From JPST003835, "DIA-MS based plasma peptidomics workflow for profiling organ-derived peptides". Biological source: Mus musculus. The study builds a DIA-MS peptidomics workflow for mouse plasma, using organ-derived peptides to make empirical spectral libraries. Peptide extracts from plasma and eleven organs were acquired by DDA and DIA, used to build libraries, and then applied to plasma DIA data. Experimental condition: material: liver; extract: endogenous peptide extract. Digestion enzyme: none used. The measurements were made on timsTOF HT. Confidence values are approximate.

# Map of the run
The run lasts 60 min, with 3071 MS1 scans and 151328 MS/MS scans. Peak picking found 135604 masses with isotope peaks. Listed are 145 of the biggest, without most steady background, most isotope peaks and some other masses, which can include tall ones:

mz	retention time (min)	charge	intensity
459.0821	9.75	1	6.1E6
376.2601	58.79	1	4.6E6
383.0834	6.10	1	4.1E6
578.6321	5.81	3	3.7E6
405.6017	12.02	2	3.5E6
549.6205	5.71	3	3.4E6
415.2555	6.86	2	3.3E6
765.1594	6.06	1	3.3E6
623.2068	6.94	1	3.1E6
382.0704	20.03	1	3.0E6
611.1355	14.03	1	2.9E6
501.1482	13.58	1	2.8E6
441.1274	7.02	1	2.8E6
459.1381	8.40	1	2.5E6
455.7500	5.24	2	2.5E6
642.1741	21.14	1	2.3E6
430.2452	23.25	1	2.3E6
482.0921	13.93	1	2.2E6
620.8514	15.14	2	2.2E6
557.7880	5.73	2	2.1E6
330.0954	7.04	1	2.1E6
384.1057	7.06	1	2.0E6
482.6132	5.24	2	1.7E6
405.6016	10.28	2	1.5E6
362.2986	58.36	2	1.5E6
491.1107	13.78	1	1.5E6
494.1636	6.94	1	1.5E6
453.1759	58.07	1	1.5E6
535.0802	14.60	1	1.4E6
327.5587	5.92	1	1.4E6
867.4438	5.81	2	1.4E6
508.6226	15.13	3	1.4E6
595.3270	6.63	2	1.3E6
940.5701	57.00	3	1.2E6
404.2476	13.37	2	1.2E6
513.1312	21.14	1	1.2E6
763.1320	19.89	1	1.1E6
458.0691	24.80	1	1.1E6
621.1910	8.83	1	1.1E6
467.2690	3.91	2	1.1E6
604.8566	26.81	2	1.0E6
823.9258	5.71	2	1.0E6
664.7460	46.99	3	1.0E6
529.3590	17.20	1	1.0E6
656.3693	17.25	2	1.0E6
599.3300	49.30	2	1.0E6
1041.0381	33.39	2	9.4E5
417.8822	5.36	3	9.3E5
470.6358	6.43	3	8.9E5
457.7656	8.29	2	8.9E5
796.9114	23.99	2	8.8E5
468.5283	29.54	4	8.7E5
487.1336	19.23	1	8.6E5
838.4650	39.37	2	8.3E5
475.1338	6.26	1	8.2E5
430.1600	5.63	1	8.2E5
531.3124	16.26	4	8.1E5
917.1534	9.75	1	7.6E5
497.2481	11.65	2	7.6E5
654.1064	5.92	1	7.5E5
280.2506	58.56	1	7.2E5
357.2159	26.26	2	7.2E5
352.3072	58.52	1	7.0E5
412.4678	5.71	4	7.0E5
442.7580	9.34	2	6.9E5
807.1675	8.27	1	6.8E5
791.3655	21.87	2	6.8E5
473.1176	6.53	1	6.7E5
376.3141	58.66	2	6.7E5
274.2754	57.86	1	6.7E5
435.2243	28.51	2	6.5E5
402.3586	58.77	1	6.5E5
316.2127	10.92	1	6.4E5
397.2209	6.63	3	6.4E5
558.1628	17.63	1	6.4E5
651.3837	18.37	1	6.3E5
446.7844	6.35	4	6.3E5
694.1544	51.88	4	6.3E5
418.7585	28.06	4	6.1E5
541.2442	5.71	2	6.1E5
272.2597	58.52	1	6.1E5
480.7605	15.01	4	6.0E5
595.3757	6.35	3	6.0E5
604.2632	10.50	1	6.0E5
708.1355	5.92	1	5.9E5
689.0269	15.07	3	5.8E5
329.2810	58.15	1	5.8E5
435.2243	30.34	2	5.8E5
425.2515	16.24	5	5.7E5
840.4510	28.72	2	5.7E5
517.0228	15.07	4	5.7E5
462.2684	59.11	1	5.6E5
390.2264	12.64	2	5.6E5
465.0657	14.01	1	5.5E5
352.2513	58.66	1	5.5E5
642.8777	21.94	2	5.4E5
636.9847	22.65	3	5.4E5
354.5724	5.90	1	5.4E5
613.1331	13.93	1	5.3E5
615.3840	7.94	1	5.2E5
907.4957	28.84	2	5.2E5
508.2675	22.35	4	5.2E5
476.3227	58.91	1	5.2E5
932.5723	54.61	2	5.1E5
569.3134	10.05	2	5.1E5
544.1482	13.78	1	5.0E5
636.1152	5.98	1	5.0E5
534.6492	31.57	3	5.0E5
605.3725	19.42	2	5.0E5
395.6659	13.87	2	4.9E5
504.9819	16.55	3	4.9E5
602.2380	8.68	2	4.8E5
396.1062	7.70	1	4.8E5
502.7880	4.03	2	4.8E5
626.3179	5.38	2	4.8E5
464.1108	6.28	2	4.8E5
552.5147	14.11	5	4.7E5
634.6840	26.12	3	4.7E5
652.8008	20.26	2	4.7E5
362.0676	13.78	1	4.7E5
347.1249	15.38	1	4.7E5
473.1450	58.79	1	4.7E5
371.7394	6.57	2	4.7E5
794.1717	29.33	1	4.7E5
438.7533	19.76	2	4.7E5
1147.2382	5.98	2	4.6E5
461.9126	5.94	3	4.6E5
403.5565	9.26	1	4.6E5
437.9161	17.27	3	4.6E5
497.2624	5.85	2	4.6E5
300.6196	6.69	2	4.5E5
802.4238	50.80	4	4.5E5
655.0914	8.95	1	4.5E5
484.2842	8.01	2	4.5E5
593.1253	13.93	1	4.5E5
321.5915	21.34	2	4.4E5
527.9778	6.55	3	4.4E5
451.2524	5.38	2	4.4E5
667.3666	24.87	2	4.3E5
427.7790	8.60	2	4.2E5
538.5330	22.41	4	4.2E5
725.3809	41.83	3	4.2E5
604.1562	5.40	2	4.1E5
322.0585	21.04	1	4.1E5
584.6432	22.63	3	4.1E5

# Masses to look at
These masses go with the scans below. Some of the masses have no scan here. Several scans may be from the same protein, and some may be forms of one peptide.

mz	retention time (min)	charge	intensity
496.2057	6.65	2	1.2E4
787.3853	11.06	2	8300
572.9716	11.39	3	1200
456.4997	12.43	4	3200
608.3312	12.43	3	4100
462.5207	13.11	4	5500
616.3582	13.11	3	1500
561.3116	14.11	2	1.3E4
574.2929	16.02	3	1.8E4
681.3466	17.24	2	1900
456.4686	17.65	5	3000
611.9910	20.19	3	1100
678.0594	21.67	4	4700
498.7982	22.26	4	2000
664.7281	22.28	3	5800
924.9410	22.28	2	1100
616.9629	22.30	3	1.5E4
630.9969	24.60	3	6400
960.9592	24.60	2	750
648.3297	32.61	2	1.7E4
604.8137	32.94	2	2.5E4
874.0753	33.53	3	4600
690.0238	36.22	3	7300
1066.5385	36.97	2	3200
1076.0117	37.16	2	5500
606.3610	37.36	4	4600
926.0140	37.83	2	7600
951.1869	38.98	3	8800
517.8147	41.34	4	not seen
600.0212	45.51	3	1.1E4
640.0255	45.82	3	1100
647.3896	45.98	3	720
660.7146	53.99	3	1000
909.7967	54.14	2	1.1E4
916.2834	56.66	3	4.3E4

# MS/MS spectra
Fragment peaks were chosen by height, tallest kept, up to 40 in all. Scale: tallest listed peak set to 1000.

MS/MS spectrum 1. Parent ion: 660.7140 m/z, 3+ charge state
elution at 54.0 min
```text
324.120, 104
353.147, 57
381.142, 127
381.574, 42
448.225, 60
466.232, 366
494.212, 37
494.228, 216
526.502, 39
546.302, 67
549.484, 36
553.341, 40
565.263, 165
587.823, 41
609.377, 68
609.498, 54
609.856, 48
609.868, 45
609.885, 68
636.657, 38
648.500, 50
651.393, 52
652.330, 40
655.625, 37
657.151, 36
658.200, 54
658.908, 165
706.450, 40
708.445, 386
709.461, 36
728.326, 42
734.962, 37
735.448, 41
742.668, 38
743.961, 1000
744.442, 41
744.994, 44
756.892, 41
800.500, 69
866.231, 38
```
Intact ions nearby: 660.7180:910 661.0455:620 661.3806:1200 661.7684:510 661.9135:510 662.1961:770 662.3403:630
Marked peaks: y5 546.302 | y11(2+) 609.377 | y12(2+) 658.908 | y13(2+) 708.445 | y14(2+) 743.961 | y15(2+) 800.500 | b3 324.120 | b4 381.142 | b5 494.228 | b6 565.263 | y14-H2O(2+) 734.962 | y14-NH3(2+) 735.448 | a4 353.147 | a5 466.232
Ranked matches:
1. [Gln->pyro-Glu]-QPDGIAVVGIFLKIGREKG - 90%
From: Carbonic anhydrase 3 (Ca3, P16015)

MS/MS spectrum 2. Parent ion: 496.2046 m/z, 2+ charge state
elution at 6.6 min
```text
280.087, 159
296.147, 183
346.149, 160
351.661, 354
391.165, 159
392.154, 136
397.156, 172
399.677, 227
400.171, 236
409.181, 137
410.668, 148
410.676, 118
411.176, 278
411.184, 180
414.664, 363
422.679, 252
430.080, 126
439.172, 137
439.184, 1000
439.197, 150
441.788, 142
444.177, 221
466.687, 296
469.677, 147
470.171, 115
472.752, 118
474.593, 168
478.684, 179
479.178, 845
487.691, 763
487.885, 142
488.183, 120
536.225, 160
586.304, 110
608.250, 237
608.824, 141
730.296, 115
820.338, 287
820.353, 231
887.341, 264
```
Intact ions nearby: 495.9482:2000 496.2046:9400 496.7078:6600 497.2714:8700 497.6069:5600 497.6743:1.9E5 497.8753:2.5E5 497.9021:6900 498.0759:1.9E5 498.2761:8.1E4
Marked peaks: y6 820.338 | y6(2+) 410.676 | y7(2+) 439.184 | b7(2+) 422.679 | precursor-NH3(2+) 487.691 | internal DHW 439.172 | internal PDHW 536.225
Ranked matches:
1. NGPDHWHE - 95%
From: Carbonic anhydrase 3 (Ca3, P16015)

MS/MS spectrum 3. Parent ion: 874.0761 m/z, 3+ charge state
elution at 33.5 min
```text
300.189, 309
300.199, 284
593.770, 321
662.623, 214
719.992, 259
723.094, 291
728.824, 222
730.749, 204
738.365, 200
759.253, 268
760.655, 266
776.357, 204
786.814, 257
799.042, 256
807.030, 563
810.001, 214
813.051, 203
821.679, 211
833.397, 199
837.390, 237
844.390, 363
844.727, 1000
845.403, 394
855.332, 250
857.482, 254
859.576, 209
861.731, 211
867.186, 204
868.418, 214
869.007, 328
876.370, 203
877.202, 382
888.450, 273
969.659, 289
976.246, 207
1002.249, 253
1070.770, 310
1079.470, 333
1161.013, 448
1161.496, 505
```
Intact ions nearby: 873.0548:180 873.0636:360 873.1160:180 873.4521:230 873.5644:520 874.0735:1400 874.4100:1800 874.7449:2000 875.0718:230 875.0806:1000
Marked peaks: y3 300.189 | b10(2+) 593.770 | b18(2+) 1079.470 | b19(2+) 1161.013
Ranked matches:
1. [Acetyl]-AKEWGYASHNGPDHWHELYPIA - 60%
From: Carbonic anhydrase 3 (Ca3, P16015), if the peptide is right

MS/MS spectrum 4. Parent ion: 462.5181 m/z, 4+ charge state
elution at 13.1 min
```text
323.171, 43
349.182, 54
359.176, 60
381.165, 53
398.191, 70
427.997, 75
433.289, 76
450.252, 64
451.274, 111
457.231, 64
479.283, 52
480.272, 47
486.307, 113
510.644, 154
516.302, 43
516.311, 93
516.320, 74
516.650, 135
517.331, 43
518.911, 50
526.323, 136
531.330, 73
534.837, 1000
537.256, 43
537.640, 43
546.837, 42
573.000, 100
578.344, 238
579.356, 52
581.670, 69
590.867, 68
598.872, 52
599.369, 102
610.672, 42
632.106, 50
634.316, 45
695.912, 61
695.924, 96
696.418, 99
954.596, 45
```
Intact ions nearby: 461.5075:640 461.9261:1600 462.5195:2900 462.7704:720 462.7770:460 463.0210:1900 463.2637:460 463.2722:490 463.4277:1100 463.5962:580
Marked peaks: y5 531.330 | y9(2+) 486.307 | y10(2+) 534.837 | y11(2+) 598.872 | y13(2+) 695.912 | y14(3+) 516.311 | y15(3+) 578.344 | b3 457.231 | y9-NH3 954.596 | y10-NH3(2+) 526.323 | b4-NH3 537.256 | b5-NH3 634.316 | internal PPQ 323.171 | y14(3+) isotope 516.650 | y13(2+) isotope 696.418
Ranked matches:
1. NWRPPQPVKGRVVRAS - 90%
From: Carbonic anhydrase 3 (Ca3, P16015)

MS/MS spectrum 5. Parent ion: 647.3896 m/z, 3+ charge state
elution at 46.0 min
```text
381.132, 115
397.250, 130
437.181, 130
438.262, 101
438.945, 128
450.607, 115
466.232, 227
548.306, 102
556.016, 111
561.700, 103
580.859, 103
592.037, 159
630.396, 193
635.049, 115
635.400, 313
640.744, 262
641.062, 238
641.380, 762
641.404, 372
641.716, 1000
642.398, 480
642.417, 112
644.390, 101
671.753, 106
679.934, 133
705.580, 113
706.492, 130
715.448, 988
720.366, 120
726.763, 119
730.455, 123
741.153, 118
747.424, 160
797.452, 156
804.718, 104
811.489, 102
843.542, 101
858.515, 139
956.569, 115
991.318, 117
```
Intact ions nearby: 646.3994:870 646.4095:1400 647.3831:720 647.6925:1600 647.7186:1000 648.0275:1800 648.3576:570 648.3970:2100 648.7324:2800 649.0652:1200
Marked peaks: y6 730.455 | y7 843.542 | y10(2+) 580.859 | y11(2+) 630.396 | y12(2+) 679.934 | y13(2+) 715.448 | precursor-H2O(3+) 641.380 | precursor-H2O(3+) isotope 641.716
Ranked matches:
1. QPDGIAVVGIFLKIGREK - 90%
From: Carbonic anhydrase 3 (Ca3, P16015)

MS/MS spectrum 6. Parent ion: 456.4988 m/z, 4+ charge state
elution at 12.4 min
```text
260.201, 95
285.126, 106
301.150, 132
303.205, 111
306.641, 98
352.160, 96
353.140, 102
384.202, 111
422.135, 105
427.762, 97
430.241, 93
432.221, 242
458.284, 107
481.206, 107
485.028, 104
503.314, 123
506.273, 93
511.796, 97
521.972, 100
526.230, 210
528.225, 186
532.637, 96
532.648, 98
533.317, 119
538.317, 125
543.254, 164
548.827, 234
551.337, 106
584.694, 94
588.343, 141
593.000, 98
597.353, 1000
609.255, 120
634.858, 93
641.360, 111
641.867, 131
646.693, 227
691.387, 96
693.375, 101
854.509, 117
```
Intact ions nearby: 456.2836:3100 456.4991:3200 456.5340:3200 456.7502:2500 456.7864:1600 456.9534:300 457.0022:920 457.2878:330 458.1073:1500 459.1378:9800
Marked peaks: y2 260.201 | y4 503.314 | y7 854.509 | y7(2+) 427.762 | y9(2+) 548.827 | y10(2+) 597.353 | b3 301.150 | b5 543.254 | y10-H2O(2+) 588.343 | b5-NH3 526.230 | b6-H2O(2+) 306.641
Ranked matches:
1. KGDNQSPIELHTKDIK - 90%
From: Carbonic anhydrase 3 (Ca3, P16015)

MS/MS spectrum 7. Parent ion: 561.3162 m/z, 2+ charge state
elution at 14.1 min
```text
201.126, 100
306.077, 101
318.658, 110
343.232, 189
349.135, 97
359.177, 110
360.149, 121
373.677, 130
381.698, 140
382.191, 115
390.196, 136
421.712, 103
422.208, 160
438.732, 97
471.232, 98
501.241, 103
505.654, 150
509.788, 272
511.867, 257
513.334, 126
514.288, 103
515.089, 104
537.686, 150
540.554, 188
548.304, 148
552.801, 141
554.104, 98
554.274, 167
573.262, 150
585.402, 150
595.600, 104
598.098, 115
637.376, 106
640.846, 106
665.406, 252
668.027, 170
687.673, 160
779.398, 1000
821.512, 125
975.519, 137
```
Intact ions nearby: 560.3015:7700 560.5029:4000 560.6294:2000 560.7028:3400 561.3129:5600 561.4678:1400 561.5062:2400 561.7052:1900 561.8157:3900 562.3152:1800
Marked peaks: y3 343.232 | y6 665.406 | y7 821.512 | b4 554.274 | b6 779.398 | b6(2+) 390.196 | b7(2+) 438.732 | b8 975.519 | precursor-NH3(2+) 552.801
Ranked matches:
1. NWRPPQPVK - 99%
From: Carbonic anhydrase 3 (Ca3, P16015)

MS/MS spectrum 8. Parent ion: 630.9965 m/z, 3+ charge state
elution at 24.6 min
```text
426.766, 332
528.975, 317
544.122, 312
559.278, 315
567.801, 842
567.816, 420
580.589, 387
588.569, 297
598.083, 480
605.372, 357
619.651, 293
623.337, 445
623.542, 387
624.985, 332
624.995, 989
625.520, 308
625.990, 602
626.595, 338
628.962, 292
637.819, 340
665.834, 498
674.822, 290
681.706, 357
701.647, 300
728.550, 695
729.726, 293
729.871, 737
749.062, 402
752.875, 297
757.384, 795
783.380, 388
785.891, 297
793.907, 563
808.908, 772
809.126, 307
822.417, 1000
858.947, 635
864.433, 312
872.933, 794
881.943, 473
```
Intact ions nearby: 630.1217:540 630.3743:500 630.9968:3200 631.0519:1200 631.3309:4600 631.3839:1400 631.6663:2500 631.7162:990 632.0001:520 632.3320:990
Marked peaks: y10(2+) 567.801 | b7 757.384 | b11(2+) 637.819 | b13(2+) 729.871 | b14(2+) 793.907 | b15(2+) 822.417 | b16(2+) 872.933 | y10-NH3(2+) 559.278 | y14-NH3(2+) 808.908 | b16-NH3(2+) 864.433 | precursor-H2O(3+) 624.995
Ranked matches:
1. SGILDRDTMRELAQGTK - 90%
From: Epiplakin (Eppk1, Q8R0W0)

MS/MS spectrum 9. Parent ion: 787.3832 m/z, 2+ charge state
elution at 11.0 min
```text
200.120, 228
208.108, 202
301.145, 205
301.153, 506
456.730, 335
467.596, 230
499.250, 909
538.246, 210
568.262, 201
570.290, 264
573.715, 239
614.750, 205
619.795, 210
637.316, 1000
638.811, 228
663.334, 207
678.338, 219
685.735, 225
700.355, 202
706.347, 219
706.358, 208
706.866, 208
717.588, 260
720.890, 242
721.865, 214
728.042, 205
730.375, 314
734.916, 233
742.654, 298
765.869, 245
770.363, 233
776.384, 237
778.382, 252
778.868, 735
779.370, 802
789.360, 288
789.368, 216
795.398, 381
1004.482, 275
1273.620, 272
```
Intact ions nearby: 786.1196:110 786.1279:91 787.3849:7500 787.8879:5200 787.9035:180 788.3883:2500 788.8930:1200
Marked peaks: y3 301.153 | y5 499.250 | y6 570.290 | y8 795.398 | b7 779.370 | b9 1004.482 | b12 1273.620 | b12(2+) 637.316 | precursor-H2O(2+) 778.382 | precursor-NH3(2+) 778.868
Ranked matches:
1. YPSSSRTPQAPTPAN - 90%
From: Serine/arginine repetitive matrix protein 2 (Srrm2, Q8BTI8)

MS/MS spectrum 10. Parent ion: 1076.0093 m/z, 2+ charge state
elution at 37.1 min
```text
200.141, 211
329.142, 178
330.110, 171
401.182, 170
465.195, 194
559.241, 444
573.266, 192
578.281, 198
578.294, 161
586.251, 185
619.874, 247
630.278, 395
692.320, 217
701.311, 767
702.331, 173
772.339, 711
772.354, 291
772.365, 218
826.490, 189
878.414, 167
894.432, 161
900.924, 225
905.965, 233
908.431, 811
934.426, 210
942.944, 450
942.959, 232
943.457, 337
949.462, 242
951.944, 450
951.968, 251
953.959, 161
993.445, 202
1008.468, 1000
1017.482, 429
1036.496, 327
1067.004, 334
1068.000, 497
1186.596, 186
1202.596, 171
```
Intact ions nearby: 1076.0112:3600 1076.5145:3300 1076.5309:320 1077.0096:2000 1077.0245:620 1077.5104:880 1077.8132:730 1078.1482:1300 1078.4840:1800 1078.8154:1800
Marked peaks: y4 465.195 | y5 578.281 | y6 692.320 | y8 949.462 | y9 1036.496 | b5 559.241 | b6 630.278 | b7 701.311 | b8 772.354 | b17(2+) 908.431 | b18(2+) 951.944 | b19(2+) 1017.482 | y18-H2O(2+) 951.968 | b18-H2O(2+) 942.944 | b19-H2O(2+) 1008.468 | precursor-H2O(2+) 1067.004 | internal QAE 329.142
Ranked matches:
1. ETQAEAAAETLSKENLESMV - 98%
From: Glutaminase liver isoform, mitochondrial (Gls2, Q571F8)

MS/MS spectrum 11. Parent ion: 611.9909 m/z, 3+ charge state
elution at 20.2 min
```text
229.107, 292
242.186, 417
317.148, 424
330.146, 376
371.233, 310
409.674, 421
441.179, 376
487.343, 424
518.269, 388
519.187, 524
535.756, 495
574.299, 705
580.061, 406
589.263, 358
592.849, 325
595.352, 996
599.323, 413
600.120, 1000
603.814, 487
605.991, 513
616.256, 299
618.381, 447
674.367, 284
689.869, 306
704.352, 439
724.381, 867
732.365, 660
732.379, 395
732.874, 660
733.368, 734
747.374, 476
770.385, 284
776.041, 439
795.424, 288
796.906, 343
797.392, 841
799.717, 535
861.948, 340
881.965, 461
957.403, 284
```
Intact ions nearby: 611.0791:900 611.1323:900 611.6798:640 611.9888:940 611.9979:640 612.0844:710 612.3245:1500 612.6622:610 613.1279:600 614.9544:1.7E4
Marked peaks: y4 487.343 | y5 618.381 | y9(2+) 518.269 | y13(2+) 732.365 | y14(2+) 796.906 | y15(3+) 574.299 | b2 242.186 | b3 371.233 | b5 599.323 | b10-H2O(2+) 535.756 | precursor-H2O(3+) 605.991
Ranked matches:
1. LKEPMTVSSDQMAKLR - 90%
From: Carbonic anhydrase 3 (Ca3, P16015)

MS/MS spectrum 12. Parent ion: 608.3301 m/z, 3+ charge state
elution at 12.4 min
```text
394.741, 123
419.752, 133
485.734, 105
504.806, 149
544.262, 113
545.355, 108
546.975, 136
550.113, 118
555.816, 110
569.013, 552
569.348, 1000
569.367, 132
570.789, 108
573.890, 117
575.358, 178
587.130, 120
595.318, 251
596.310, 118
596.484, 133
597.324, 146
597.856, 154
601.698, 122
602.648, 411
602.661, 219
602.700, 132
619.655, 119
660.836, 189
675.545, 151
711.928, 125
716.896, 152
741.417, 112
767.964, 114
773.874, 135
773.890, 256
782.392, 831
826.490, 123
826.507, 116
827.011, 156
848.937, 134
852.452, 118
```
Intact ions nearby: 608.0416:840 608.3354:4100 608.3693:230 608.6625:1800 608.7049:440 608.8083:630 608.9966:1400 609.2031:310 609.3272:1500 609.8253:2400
Marked peaks: y6 741.417 | b12(2+) 660.836 | b14(2+) 782.392 | b14-NH3(2+) 773.874 | precursor-NH3(3+) 602.648
Ranked matches:
1. KGDNQSPIELHTKDIK - 60%
From: Carbonic anhydrase 3 (Ca3, P16015), if the peptide is right

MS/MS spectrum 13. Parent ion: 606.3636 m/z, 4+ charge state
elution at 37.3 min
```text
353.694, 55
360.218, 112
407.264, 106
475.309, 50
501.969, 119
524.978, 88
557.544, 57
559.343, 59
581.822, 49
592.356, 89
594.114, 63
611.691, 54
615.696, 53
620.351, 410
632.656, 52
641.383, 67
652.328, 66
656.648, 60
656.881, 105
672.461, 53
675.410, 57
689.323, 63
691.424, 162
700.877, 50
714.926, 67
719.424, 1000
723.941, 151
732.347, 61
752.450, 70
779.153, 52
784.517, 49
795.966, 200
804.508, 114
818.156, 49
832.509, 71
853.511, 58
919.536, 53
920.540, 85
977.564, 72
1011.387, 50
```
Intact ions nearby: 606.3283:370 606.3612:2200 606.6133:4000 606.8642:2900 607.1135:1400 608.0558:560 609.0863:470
Marked peaks: y3 407.264 | y8(2+) 475.309 | y13(2+) 675.410 | y14(2+) 723.941 | y15(2+) 752.450 | y15(3+) 501.969 | y16(2+) 795.966 | b6 620.351 | b7 719.424 | b7(2+) 360.218 | b8 832.509 | b9 919.536 | y10-NH3(2+) 559.343 | y14-H2O(2+) 714.926 | a6 592.356 | a7 691.424 | a8 804.508
Ranked matches:
1. [Acetyl]-AGPRPVVLSGPSGAGKSTLLKKLF - 90%
From: Guanylate kinase (Guk1, Q64520)

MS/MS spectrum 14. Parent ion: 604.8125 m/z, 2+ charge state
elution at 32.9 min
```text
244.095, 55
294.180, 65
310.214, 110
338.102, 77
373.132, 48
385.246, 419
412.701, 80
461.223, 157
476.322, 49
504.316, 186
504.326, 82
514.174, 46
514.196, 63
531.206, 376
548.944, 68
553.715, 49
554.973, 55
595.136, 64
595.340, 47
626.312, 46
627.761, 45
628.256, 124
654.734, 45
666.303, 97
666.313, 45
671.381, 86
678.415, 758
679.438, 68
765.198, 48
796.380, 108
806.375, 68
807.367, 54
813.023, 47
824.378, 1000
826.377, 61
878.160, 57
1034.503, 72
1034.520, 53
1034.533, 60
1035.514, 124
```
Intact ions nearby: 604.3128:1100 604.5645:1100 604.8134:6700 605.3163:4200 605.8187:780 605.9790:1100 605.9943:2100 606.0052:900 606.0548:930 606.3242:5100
Marked peaks: y4 385.246 | y7 678.415 | b5 531.206 | b6 628.256 | b8 824.378 | b10 1034.520 | b5-NH3 514.174 | b8-H2O 806.375 | a8 796.380 | internal EN 244.095 | internal PPV 294.180 | internal VPL 310.214 | internal PPVPL 504.316
Ranked matches:
1. SAENEPPVPLVG - 90%
From: Carbonic anhydrase 3 (Ca3, P16015)

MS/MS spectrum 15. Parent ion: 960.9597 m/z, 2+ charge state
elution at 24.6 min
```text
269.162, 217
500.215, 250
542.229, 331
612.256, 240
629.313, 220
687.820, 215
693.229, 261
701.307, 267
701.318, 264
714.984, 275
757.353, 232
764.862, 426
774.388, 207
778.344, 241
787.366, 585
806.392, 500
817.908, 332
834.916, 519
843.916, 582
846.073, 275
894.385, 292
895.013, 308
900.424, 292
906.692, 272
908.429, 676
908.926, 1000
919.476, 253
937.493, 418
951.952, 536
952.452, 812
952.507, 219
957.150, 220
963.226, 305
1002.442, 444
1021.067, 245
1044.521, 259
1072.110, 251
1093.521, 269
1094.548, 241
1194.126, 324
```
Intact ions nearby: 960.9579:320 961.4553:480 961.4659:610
Against scan 10, the neutral mass is about 230.10 Da lighter. The peaks in common include that scan's b7 and b17(2+). Moved by the same mass: scan 10's y9 to 806.392 (y7 here).
Marked peaks: y7 806.392 | y8 919.476 | b7 701.307 | b10 1002.442 | b15(2+) 787.366 | b16(2+) 843.916 | b17(2+) 908.429 | b16-H2O(2+) 834.916 | precursor-H2O(2+) 951.952 | precursor-NH3(2+) 952.452 | b17(2+) isotope 908.926
Ranked matches:
1. ETQAEAAAETLSKENLES - 90%
From: Glutaminase liver isoform, mitochondrial (Gls2, Q571F8)

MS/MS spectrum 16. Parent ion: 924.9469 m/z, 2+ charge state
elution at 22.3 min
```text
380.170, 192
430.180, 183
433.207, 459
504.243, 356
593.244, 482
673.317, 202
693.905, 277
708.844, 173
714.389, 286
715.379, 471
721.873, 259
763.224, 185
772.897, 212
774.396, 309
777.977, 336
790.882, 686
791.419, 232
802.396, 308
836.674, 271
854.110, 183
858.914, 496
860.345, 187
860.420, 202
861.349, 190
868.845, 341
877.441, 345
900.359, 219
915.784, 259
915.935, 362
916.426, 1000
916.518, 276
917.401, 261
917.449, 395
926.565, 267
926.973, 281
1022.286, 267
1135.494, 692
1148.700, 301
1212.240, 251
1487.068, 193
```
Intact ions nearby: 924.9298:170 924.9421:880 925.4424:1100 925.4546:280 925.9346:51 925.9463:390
Marked peaks: y4 433.207 | y5 504.243 | y7 714.389 | y8 877.441 | b5 593.244 | b9 1135.494 | b11(2+) 673.317 | b12(2+) 708.844 | b13(2+) 772.897 | b15(2+) 858.914 | y8-NH3 860.420 | precursor-H2O(2+) 915.935 | precursor-NH3(2+) 916.426
Ranked matches:
1. GPDHWHELYPIAKGDN - 90%
From: Carbonic anhydrase 3 (Ca3, P16015)

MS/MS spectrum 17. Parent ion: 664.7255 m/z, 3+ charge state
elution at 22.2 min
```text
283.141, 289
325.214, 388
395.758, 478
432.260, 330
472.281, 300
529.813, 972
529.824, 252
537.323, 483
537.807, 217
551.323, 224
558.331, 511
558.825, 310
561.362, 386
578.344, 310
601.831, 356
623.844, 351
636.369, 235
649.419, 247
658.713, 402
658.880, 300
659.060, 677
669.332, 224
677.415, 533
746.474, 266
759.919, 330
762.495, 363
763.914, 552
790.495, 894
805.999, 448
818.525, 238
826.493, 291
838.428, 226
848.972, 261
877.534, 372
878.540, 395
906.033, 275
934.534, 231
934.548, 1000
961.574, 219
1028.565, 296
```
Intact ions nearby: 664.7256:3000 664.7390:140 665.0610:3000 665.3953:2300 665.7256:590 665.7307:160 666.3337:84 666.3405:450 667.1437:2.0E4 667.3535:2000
Marked peaks: y5 561.362 | y7 746.474 | y10 961.574 | y11(2+) 529.813 | y12(2+) 558.331 | y13(2+) 601.831 | b6 578.344 | b7 677.415 | b8 790.495 | b8(2+) 395.758 | b9 877.534 | b10 934.548 | b14(2+) 623.844 | b17(2+) 759.919 | y10-H2O(2+) 472.281 | a7 649.419 | a8 762.495 | precursor-H2O(3+) 658.713 | precursor-NH3(3+) 659.060 | b9 isotope 878.540
Ranked matches:
1. AGPRPVVLSGPSGAGKSTLLK - 90%
From: Guanylate kinase (Guk1, Q64520)

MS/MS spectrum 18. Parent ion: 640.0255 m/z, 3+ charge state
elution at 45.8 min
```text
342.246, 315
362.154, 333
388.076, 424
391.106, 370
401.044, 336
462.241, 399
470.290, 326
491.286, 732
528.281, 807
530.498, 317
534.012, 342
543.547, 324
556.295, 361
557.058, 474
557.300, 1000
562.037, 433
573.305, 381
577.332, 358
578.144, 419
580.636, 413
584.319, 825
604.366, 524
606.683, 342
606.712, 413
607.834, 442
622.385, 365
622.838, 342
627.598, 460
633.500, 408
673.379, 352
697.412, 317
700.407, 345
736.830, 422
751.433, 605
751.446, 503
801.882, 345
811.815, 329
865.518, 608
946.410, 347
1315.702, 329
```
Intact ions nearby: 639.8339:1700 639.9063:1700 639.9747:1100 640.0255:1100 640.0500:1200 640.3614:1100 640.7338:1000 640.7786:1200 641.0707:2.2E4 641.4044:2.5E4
Marked peaks: y5 491.286 | y6 604.366 | y7 751.433 | b5 557.300 | b11(2+) 584.319
Ranked matches:
1. RATIDPETGLLFLSLSKG - 60%
From: Epiplakin (Eppk1, Q8R0W0), if the peptide is right

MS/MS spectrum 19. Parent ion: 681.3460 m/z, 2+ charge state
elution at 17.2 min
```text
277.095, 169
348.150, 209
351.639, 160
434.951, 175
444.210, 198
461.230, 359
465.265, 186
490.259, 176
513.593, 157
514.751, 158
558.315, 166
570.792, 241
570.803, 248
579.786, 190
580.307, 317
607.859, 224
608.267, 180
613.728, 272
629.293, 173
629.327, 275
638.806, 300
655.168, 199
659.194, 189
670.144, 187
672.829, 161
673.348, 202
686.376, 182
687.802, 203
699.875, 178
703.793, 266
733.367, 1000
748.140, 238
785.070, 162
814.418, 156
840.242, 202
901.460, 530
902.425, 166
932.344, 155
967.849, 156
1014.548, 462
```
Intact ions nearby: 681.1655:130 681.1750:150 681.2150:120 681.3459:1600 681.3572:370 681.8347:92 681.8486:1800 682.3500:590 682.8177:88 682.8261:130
Marked peaks: y4 348.150 | y5 461.230 | y7 629.327 | b7 733.367 | b9 901.460 | b10 1014.548 | y5-NH3 444.210 | b12-H2O(2+) 570.792 | precursor-NH3(2+) 672.829
Ranked matches:
1. LSSSRMAPALSGAN - 60%
From: Serine/arginine repetitive matrix protein 2 (Srrm2, Q8BTI8), if the peptide is right

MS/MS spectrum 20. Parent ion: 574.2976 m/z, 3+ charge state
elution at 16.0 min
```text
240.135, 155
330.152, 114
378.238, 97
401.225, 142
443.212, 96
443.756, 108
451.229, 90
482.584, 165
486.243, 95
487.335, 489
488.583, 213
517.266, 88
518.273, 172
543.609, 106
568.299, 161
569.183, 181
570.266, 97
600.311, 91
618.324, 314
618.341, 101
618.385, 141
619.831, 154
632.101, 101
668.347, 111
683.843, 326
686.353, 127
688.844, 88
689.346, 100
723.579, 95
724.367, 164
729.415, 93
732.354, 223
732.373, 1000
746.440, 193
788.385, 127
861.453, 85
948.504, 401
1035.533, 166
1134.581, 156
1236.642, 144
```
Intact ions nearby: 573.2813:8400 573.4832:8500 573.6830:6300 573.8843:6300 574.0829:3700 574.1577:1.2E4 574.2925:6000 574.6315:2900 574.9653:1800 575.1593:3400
Against scan 11, the neutral mass is about 113.08 Da lighter. Shared peaks include that scan's y4, y5, y9(2+) and y13(2+). Shifted by that mass: scan 11's b5 to 486.243 (b4 here).
Marked peaks: y4 487.335 | y5 618.385 | y6 746.440 | y7 861.453 | y8 948.504 | y9 1035.533 | y9(2+) 518.273 | y10 1134.581 | y11(2+) 618.324 | y12(2+) 683.843 | y13(2+) 732.373 | y13(3+) 488.583 | b4 486.243 | b6 686.353 | y6-NH3 729.415 | y14-NH3(2+) 788.385 | b2-H2O 240.135 | b5-NH3 570.266 | b6-H2O 668.347 | precursor-H2O(3+) 568.299 | internal PMT 330.152
Ranked matches:
1. KEPMTVSSDQMAKLR - 99%
From: Carbonic anhydrase 3 (Ca3, P16015)

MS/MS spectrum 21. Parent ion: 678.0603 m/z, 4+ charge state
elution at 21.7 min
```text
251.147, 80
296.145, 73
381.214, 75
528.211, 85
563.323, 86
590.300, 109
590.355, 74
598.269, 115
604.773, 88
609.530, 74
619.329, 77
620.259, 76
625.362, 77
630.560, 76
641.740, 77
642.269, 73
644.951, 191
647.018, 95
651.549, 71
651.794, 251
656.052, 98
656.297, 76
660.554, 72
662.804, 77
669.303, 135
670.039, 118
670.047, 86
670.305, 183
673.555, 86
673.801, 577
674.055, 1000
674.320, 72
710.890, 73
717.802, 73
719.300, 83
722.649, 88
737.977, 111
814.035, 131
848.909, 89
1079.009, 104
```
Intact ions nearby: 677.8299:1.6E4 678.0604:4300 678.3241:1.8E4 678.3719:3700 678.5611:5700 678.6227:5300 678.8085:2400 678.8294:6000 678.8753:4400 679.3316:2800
Marked peaks: y3 381.214 | b10(2+) 598.269 | precursor-H2O(4+) 673.555 | precursor-NH3(4+) 673.801 | precursor-NH3(4+) isotope 674.055
Ranked matches:
1. QFHLHWGSSDDHGSEHTVDGVKYA - 60%
From: Carbonic anhydrase 3 (Ca3, P16015), if the peptide is right

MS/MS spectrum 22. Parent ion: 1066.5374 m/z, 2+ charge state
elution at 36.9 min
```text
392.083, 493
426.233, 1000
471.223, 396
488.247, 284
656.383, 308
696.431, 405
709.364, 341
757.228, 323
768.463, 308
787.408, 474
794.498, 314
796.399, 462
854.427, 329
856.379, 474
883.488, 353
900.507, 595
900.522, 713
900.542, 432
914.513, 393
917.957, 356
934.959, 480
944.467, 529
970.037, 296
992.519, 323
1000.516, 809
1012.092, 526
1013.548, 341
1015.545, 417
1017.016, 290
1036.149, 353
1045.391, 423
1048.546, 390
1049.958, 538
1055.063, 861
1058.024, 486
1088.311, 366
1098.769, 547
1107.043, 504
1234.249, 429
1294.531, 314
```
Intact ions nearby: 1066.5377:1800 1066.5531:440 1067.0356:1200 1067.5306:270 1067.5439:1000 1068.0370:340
Marked peaks: y9 900.522 | y10 1015.545 | y17(2+) 917.957 | b4 426.233 | b6 709.364 | b7 796.399 | b19(2+) 1000.516 | y9-NH3 883.488 | b18-H2O(2+) 934.959 | precursor-NH3(2+) 1058.024
Ranked matches:
1. PSLQPWSASYDPGSAKTILN - 90%
From: Carbonic anhydrase 3 (Ca3, P16015)

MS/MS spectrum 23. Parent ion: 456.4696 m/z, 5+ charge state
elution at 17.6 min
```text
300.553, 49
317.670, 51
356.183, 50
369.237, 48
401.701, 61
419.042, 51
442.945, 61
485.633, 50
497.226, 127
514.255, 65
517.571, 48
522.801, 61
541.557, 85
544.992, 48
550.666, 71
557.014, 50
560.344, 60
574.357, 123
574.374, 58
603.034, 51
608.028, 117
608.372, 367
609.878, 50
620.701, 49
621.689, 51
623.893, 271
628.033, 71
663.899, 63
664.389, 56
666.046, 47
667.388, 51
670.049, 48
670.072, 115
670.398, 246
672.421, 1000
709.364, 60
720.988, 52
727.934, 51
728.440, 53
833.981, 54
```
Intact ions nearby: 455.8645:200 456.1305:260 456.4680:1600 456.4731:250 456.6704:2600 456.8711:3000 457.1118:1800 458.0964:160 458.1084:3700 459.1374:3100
Marked peaks: y10(2+) 574.357 | y11(2+) 623.893 | y12(2+) 672.421 | y16(3+) 608.028 | y17(3+) 670.072 | y12-NH3(2+) 663.899 | y13-NH3(2+) 727.934 | internal GNWR 514.255 | y13-NH3(2+) isotope 728.440
Ranked matches:
1. VGNWRPPQPVKGRVVRASFK - 90%
From: Carbonic anhydrase 3 (Ca3, P16015)

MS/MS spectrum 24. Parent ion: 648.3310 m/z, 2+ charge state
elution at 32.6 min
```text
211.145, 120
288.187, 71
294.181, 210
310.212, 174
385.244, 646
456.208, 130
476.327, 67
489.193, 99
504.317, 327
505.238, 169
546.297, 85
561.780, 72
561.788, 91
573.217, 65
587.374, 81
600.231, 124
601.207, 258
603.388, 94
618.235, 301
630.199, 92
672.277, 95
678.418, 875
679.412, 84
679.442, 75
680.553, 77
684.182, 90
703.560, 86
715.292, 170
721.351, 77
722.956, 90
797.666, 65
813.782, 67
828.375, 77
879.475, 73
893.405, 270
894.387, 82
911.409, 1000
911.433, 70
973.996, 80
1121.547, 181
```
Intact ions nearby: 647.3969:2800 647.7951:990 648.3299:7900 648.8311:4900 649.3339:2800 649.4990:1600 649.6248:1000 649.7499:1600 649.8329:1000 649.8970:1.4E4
Against scan 14, the neutral mass is about 87.04 Da heavier. The peaks in common include that scan's y4 and y7. Moved by the same mass: that scan's b5 to 618.235 (b6 here), b6 to 715.292 (b7 here), b8 to 911.409 (b9 here), b10 to 1121.547 (b11 here).
Marked peaks: y4 385.244 | y7 678.418 | b5 489.193 | b6 618.235 | b7 715.292 | b9 911.409 | b11 1121.547 | b6-H2O 600.231 | b6-NH3 601.207 | b9-H2O 893.405 | b9-NH3 894.387 | internal PL 211.145 | internal PPV 294.181 | internal VPL 310.212 | internal PPVPL 504.317 | internal PPVPLV 603.388
Ranked matches:
1. SSAENEPPVPLVG - 99%
From: Carbonic anhydrase 3 (Ca3, P16015)

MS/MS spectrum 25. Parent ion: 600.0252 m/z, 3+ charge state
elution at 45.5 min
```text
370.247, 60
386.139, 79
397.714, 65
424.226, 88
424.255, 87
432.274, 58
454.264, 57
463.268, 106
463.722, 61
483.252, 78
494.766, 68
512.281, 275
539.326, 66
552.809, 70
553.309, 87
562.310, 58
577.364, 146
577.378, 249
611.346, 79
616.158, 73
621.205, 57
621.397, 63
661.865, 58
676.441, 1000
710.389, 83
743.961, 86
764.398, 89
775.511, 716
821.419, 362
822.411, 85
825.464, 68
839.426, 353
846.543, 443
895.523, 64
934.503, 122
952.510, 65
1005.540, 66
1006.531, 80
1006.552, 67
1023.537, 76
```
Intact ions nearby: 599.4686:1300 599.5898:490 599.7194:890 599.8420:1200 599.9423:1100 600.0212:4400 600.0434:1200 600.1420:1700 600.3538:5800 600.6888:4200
Marked peaks: y5 577.364 | y6 676.441 | y7 775.511 | y8 846.543 | b8 839.426 | b9 952.510 | b10 1023.537 | b10(2+) 512.281 | b12(2+) 611.346 | b4-H2O 424.255 | b7-H2O 764.398 | b8-H2O 821.419 | b9-H2O 934.503 | b10-H2O 1005.540 | b10-NH3 1006.531 | b11-H2O(2+) 552.809 | internal LKQ 370.247 | b11-H2O(2+) isotope 553.309 | b10-H2O isotope 1006.552
Ranked matches:
1. EALKQPDGIAVVGIFLK - 90%
From: Carbonic anhydrase 3 (Ca3, P16015)

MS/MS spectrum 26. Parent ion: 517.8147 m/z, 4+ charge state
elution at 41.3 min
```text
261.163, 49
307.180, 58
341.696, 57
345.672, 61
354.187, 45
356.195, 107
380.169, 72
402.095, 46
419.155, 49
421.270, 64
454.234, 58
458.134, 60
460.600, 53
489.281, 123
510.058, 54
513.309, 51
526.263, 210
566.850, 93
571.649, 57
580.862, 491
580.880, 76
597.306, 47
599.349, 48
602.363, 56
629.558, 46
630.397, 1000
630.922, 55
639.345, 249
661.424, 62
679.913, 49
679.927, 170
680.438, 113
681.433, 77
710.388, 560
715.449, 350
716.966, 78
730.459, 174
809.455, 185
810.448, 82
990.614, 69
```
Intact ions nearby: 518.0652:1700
Relative to scan 5, this peptide measures about 128.08 Da heavier. Recurring here: that scan's y6, y10(2+), y11(2+), y12(2+) and y13(2+).
Marked peaks: y4 489.281 | y5 602.363 | y6 730.459 | y8 990.614 | y10(2+) 580.862 | y11(2+) 630.397 | y12(2+) 679.927 | y13(2+) 715.449 | b5 526.263 | b6 639.345 | b7 710.388 | b8 809.455 | precursor-H2O(4+) 513.309 | internal IF 261.163 | internal PDGIA 454.234
Ranked matches:
1. KQPDGIAVVGIFLKIGREK - 99%
From: Carbonic anhydrase 3 (Ca3, P16015)

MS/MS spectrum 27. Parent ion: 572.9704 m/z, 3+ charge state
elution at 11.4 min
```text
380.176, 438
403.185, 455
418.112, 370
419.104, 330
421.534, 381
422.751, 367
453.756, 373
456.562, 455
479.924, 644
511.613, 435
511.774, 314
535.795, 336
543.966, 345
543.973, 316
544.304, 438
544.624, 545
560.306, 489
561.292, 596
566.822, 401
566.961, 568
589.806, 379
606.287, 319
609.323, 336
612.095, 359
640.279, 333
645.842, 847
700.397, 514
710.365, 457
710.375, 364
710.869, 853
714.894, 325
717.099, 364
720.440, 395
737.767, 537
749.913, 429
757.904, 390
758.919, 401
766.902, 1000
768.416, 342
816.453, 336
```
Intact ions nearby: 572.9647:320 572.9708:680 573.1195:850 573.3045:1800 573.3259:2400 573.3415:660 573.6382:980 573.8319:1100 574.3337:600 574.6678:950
Marked peaks: y11(2+) 645.842 | y12(2+) 710.365 | y13(2+) 766.902 | b8(2+) 453.756 | b12(2+) 700.397 | b13(2+) 757.904 | y9-H2O(2+) 511.774 | precursor-H2O(3+) 566.961
Ranked matches:
1. SPIELHTKDIKHDPS - 90%
From: Carbonic anhydrase 3 (Ca3, P16015)

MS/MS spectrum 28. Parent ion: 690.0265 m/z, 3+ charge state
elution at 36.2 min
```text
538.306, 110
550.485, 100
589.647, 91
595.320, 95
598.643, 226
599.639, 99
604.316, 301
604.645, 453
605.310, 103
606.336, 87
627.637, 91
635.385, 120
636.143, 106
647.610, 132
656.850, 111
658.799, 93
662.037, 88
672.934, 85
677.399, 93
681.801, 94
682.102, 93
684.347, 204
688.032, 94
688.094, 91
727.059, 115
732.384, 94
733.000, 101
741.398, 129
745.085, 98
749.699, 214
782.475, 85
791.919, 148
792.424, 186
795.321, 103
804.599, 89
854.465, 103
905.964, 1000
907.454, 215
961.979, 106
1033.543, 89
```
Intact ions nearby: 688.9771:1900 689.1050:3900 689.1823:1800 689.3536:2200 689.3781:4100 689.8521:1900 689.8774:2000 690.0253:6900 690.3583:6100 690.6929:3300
Marked peaks: y5 635.385 | y13(2+) 741.398 | y14(2+) 791.919 | y16(2+) 905.964 | y9-H2O(2+) 538.306 | y13-H2O(2+) 732.384 | y17-NH3(2+) 961.979 | precursor-NH3(3+) 684.347 | y14(2+) isotope 792.424
Ranked matches:
1. KEPMTVSSDQMAKLRSLF - 60%
From: Carbonic anhydrase 3 (Ca3, P16015), if the peptide is right

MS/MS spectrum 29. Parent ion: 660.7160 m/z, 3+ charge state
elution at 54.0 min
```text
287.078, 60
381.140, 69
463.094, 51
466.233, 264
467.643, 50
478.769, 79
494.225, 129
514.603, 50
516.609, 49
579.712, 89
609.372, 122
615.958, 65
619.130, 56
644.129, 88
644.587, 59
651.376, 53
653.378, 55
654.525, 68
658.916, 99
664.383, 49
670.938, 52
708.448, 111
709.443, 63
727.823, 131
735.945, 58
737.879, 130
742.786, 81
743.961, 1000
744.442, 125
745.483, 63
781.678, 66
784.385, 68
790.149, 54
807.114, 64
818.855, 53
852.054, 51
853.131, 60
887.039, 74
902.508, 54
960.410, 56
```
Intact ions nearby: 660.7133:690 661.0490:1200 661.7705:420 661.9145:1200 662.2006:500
The same precursor as scan 1 and at about the same time. Shared peaks include scan 1's b4, b5, y11(2+), y12(2+), y13(2+) and y14(2+).
Marked peaks: y11(2+) 609.372 | y12(2+) 658.916 | y13(2+) 708.448 | y14(2+) 743.961 | b4 381.140 | b5 494.225 | a5 466.233
Ranked matches:
1. [Gln->pyro-Glu]-QPDGIAVVGIFLKIGREKG - 90%
From: Carbonic anhydrase 3 (Ca3, P16015)

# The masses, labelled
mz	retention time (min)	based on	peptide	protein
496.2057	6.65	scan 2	NGPDHWHE	Ca3
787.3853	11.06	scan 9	YPSSSRTPQAPTPAN	Srrm2
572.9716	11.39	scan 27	SPIELHTKDIKHDPS	Ca3
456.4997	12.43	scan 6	KGDNQSPIELHTKDIK	Ca3
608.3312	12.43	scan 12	KGDNQSPIELHTKDIK (uncertain)	Ca3, if the peptide is right
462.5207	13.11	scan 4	NWRPPQPVKGRVVRAS	Ca3
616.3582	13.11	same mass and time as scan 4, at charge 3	NWRPPQPVKGRVVRAS	Ca3
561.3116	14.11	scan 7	NWRPPQPVK	Ca3
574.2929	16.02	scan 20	KEPMTVSSDQMAKLR	Ca3
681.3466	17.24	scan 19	LSSSRMAPALSGAN (uncertain)	Srrm2, if the peptide is right
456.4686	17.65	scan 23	VGNWRPPQPVKGRVVRASFK	Ca3
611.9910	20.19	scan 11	LKEPMTVSSDQMAKLR	Ca3
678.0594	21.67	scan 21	QFHLHWGSSDDHGSEHTVDGVKYA (uncertain)	Ca3, if the peptide is right
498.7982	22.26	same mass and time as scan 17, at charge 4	AGPRPVVLSGPSGAGKSTLLK	Guk1
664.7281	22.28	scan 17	AGPRPVVLSGPSGAGKSTLLK	Guk1
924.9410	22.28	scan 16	GPDHWHELYPIAKGDN	Ca3
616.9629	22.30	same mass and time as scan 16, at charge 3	GPDHWHELYPIAKGDN	Ca3
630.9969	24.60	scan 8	SGILDRDTMRELAQGTK	Eppk1
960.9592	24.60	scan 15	ETQAEAAAETLSKENLES	Gls2
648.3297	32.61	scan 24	SSAENEPPVPLVG	Ca3
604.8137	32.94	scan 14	SAENEPPVPLVG	Ca3
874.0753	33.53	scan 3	[Acetyl]-AKEWGYASHNGPDHWHELYPIA (uncertain)	Ca3, if the peptide is right
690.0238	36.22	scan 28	KEPMTVSSDQMAKLRSLF (uncertain)	Ca3, if the peptide is right
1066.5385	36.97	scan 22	PSLQPWSASYDPGSAKTILN	Ca3
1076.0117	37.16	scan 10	ETQAEAAAETLSKENLESMV	Gls2
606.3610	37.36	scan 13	[Acetyl]-AGPRPVVLSGPSGAGKSTLLKKLF	Guk1
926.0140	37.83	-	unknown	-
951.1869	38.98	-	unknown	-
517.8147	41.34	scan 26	KQPDGIAVVGIFLKIGREK	Ca3
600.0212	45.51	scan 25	EALKQPDGIAVVGIFLK	Ca3
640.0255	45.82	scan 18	RATIDPETGLLFLSLSKG (uncertain)	Eppk1, if the peptide is right
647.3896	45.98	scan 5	QPDGIAVVGIFLKIGREK	Ca3
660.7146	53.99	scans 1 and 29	[Gln->pyro-Glu]-QPDGIAVVGIFLKIGREKG	Ca3
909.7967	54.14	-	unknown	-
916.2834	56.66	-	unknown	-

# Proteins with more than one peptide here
- Scans 1, 2, 4, 5, 6, 7, 11, 14, 16, 20, 22, 23, 24, 25, 26, 27 and 29: 16 peptides of Carbonic anhydrase 3 (Ca3, P16015). These scans cover residues 11-61, 132-154, 211-226 and 230-260 of its 260 residues. Scans 3, 12, 21 and 28 may belong here too.
- Scans 10 and 15: 2 peptides of Glutaminase liver isoform, mitochondrial (Gls2, Q571F8). These scans cover residues 583-602 of its 602 residues.
- Scans 13 and 17: 2 peptides of Guanylate kinase (Guk1, Q64520). These scans cover residues 2-25 of its 198 residues.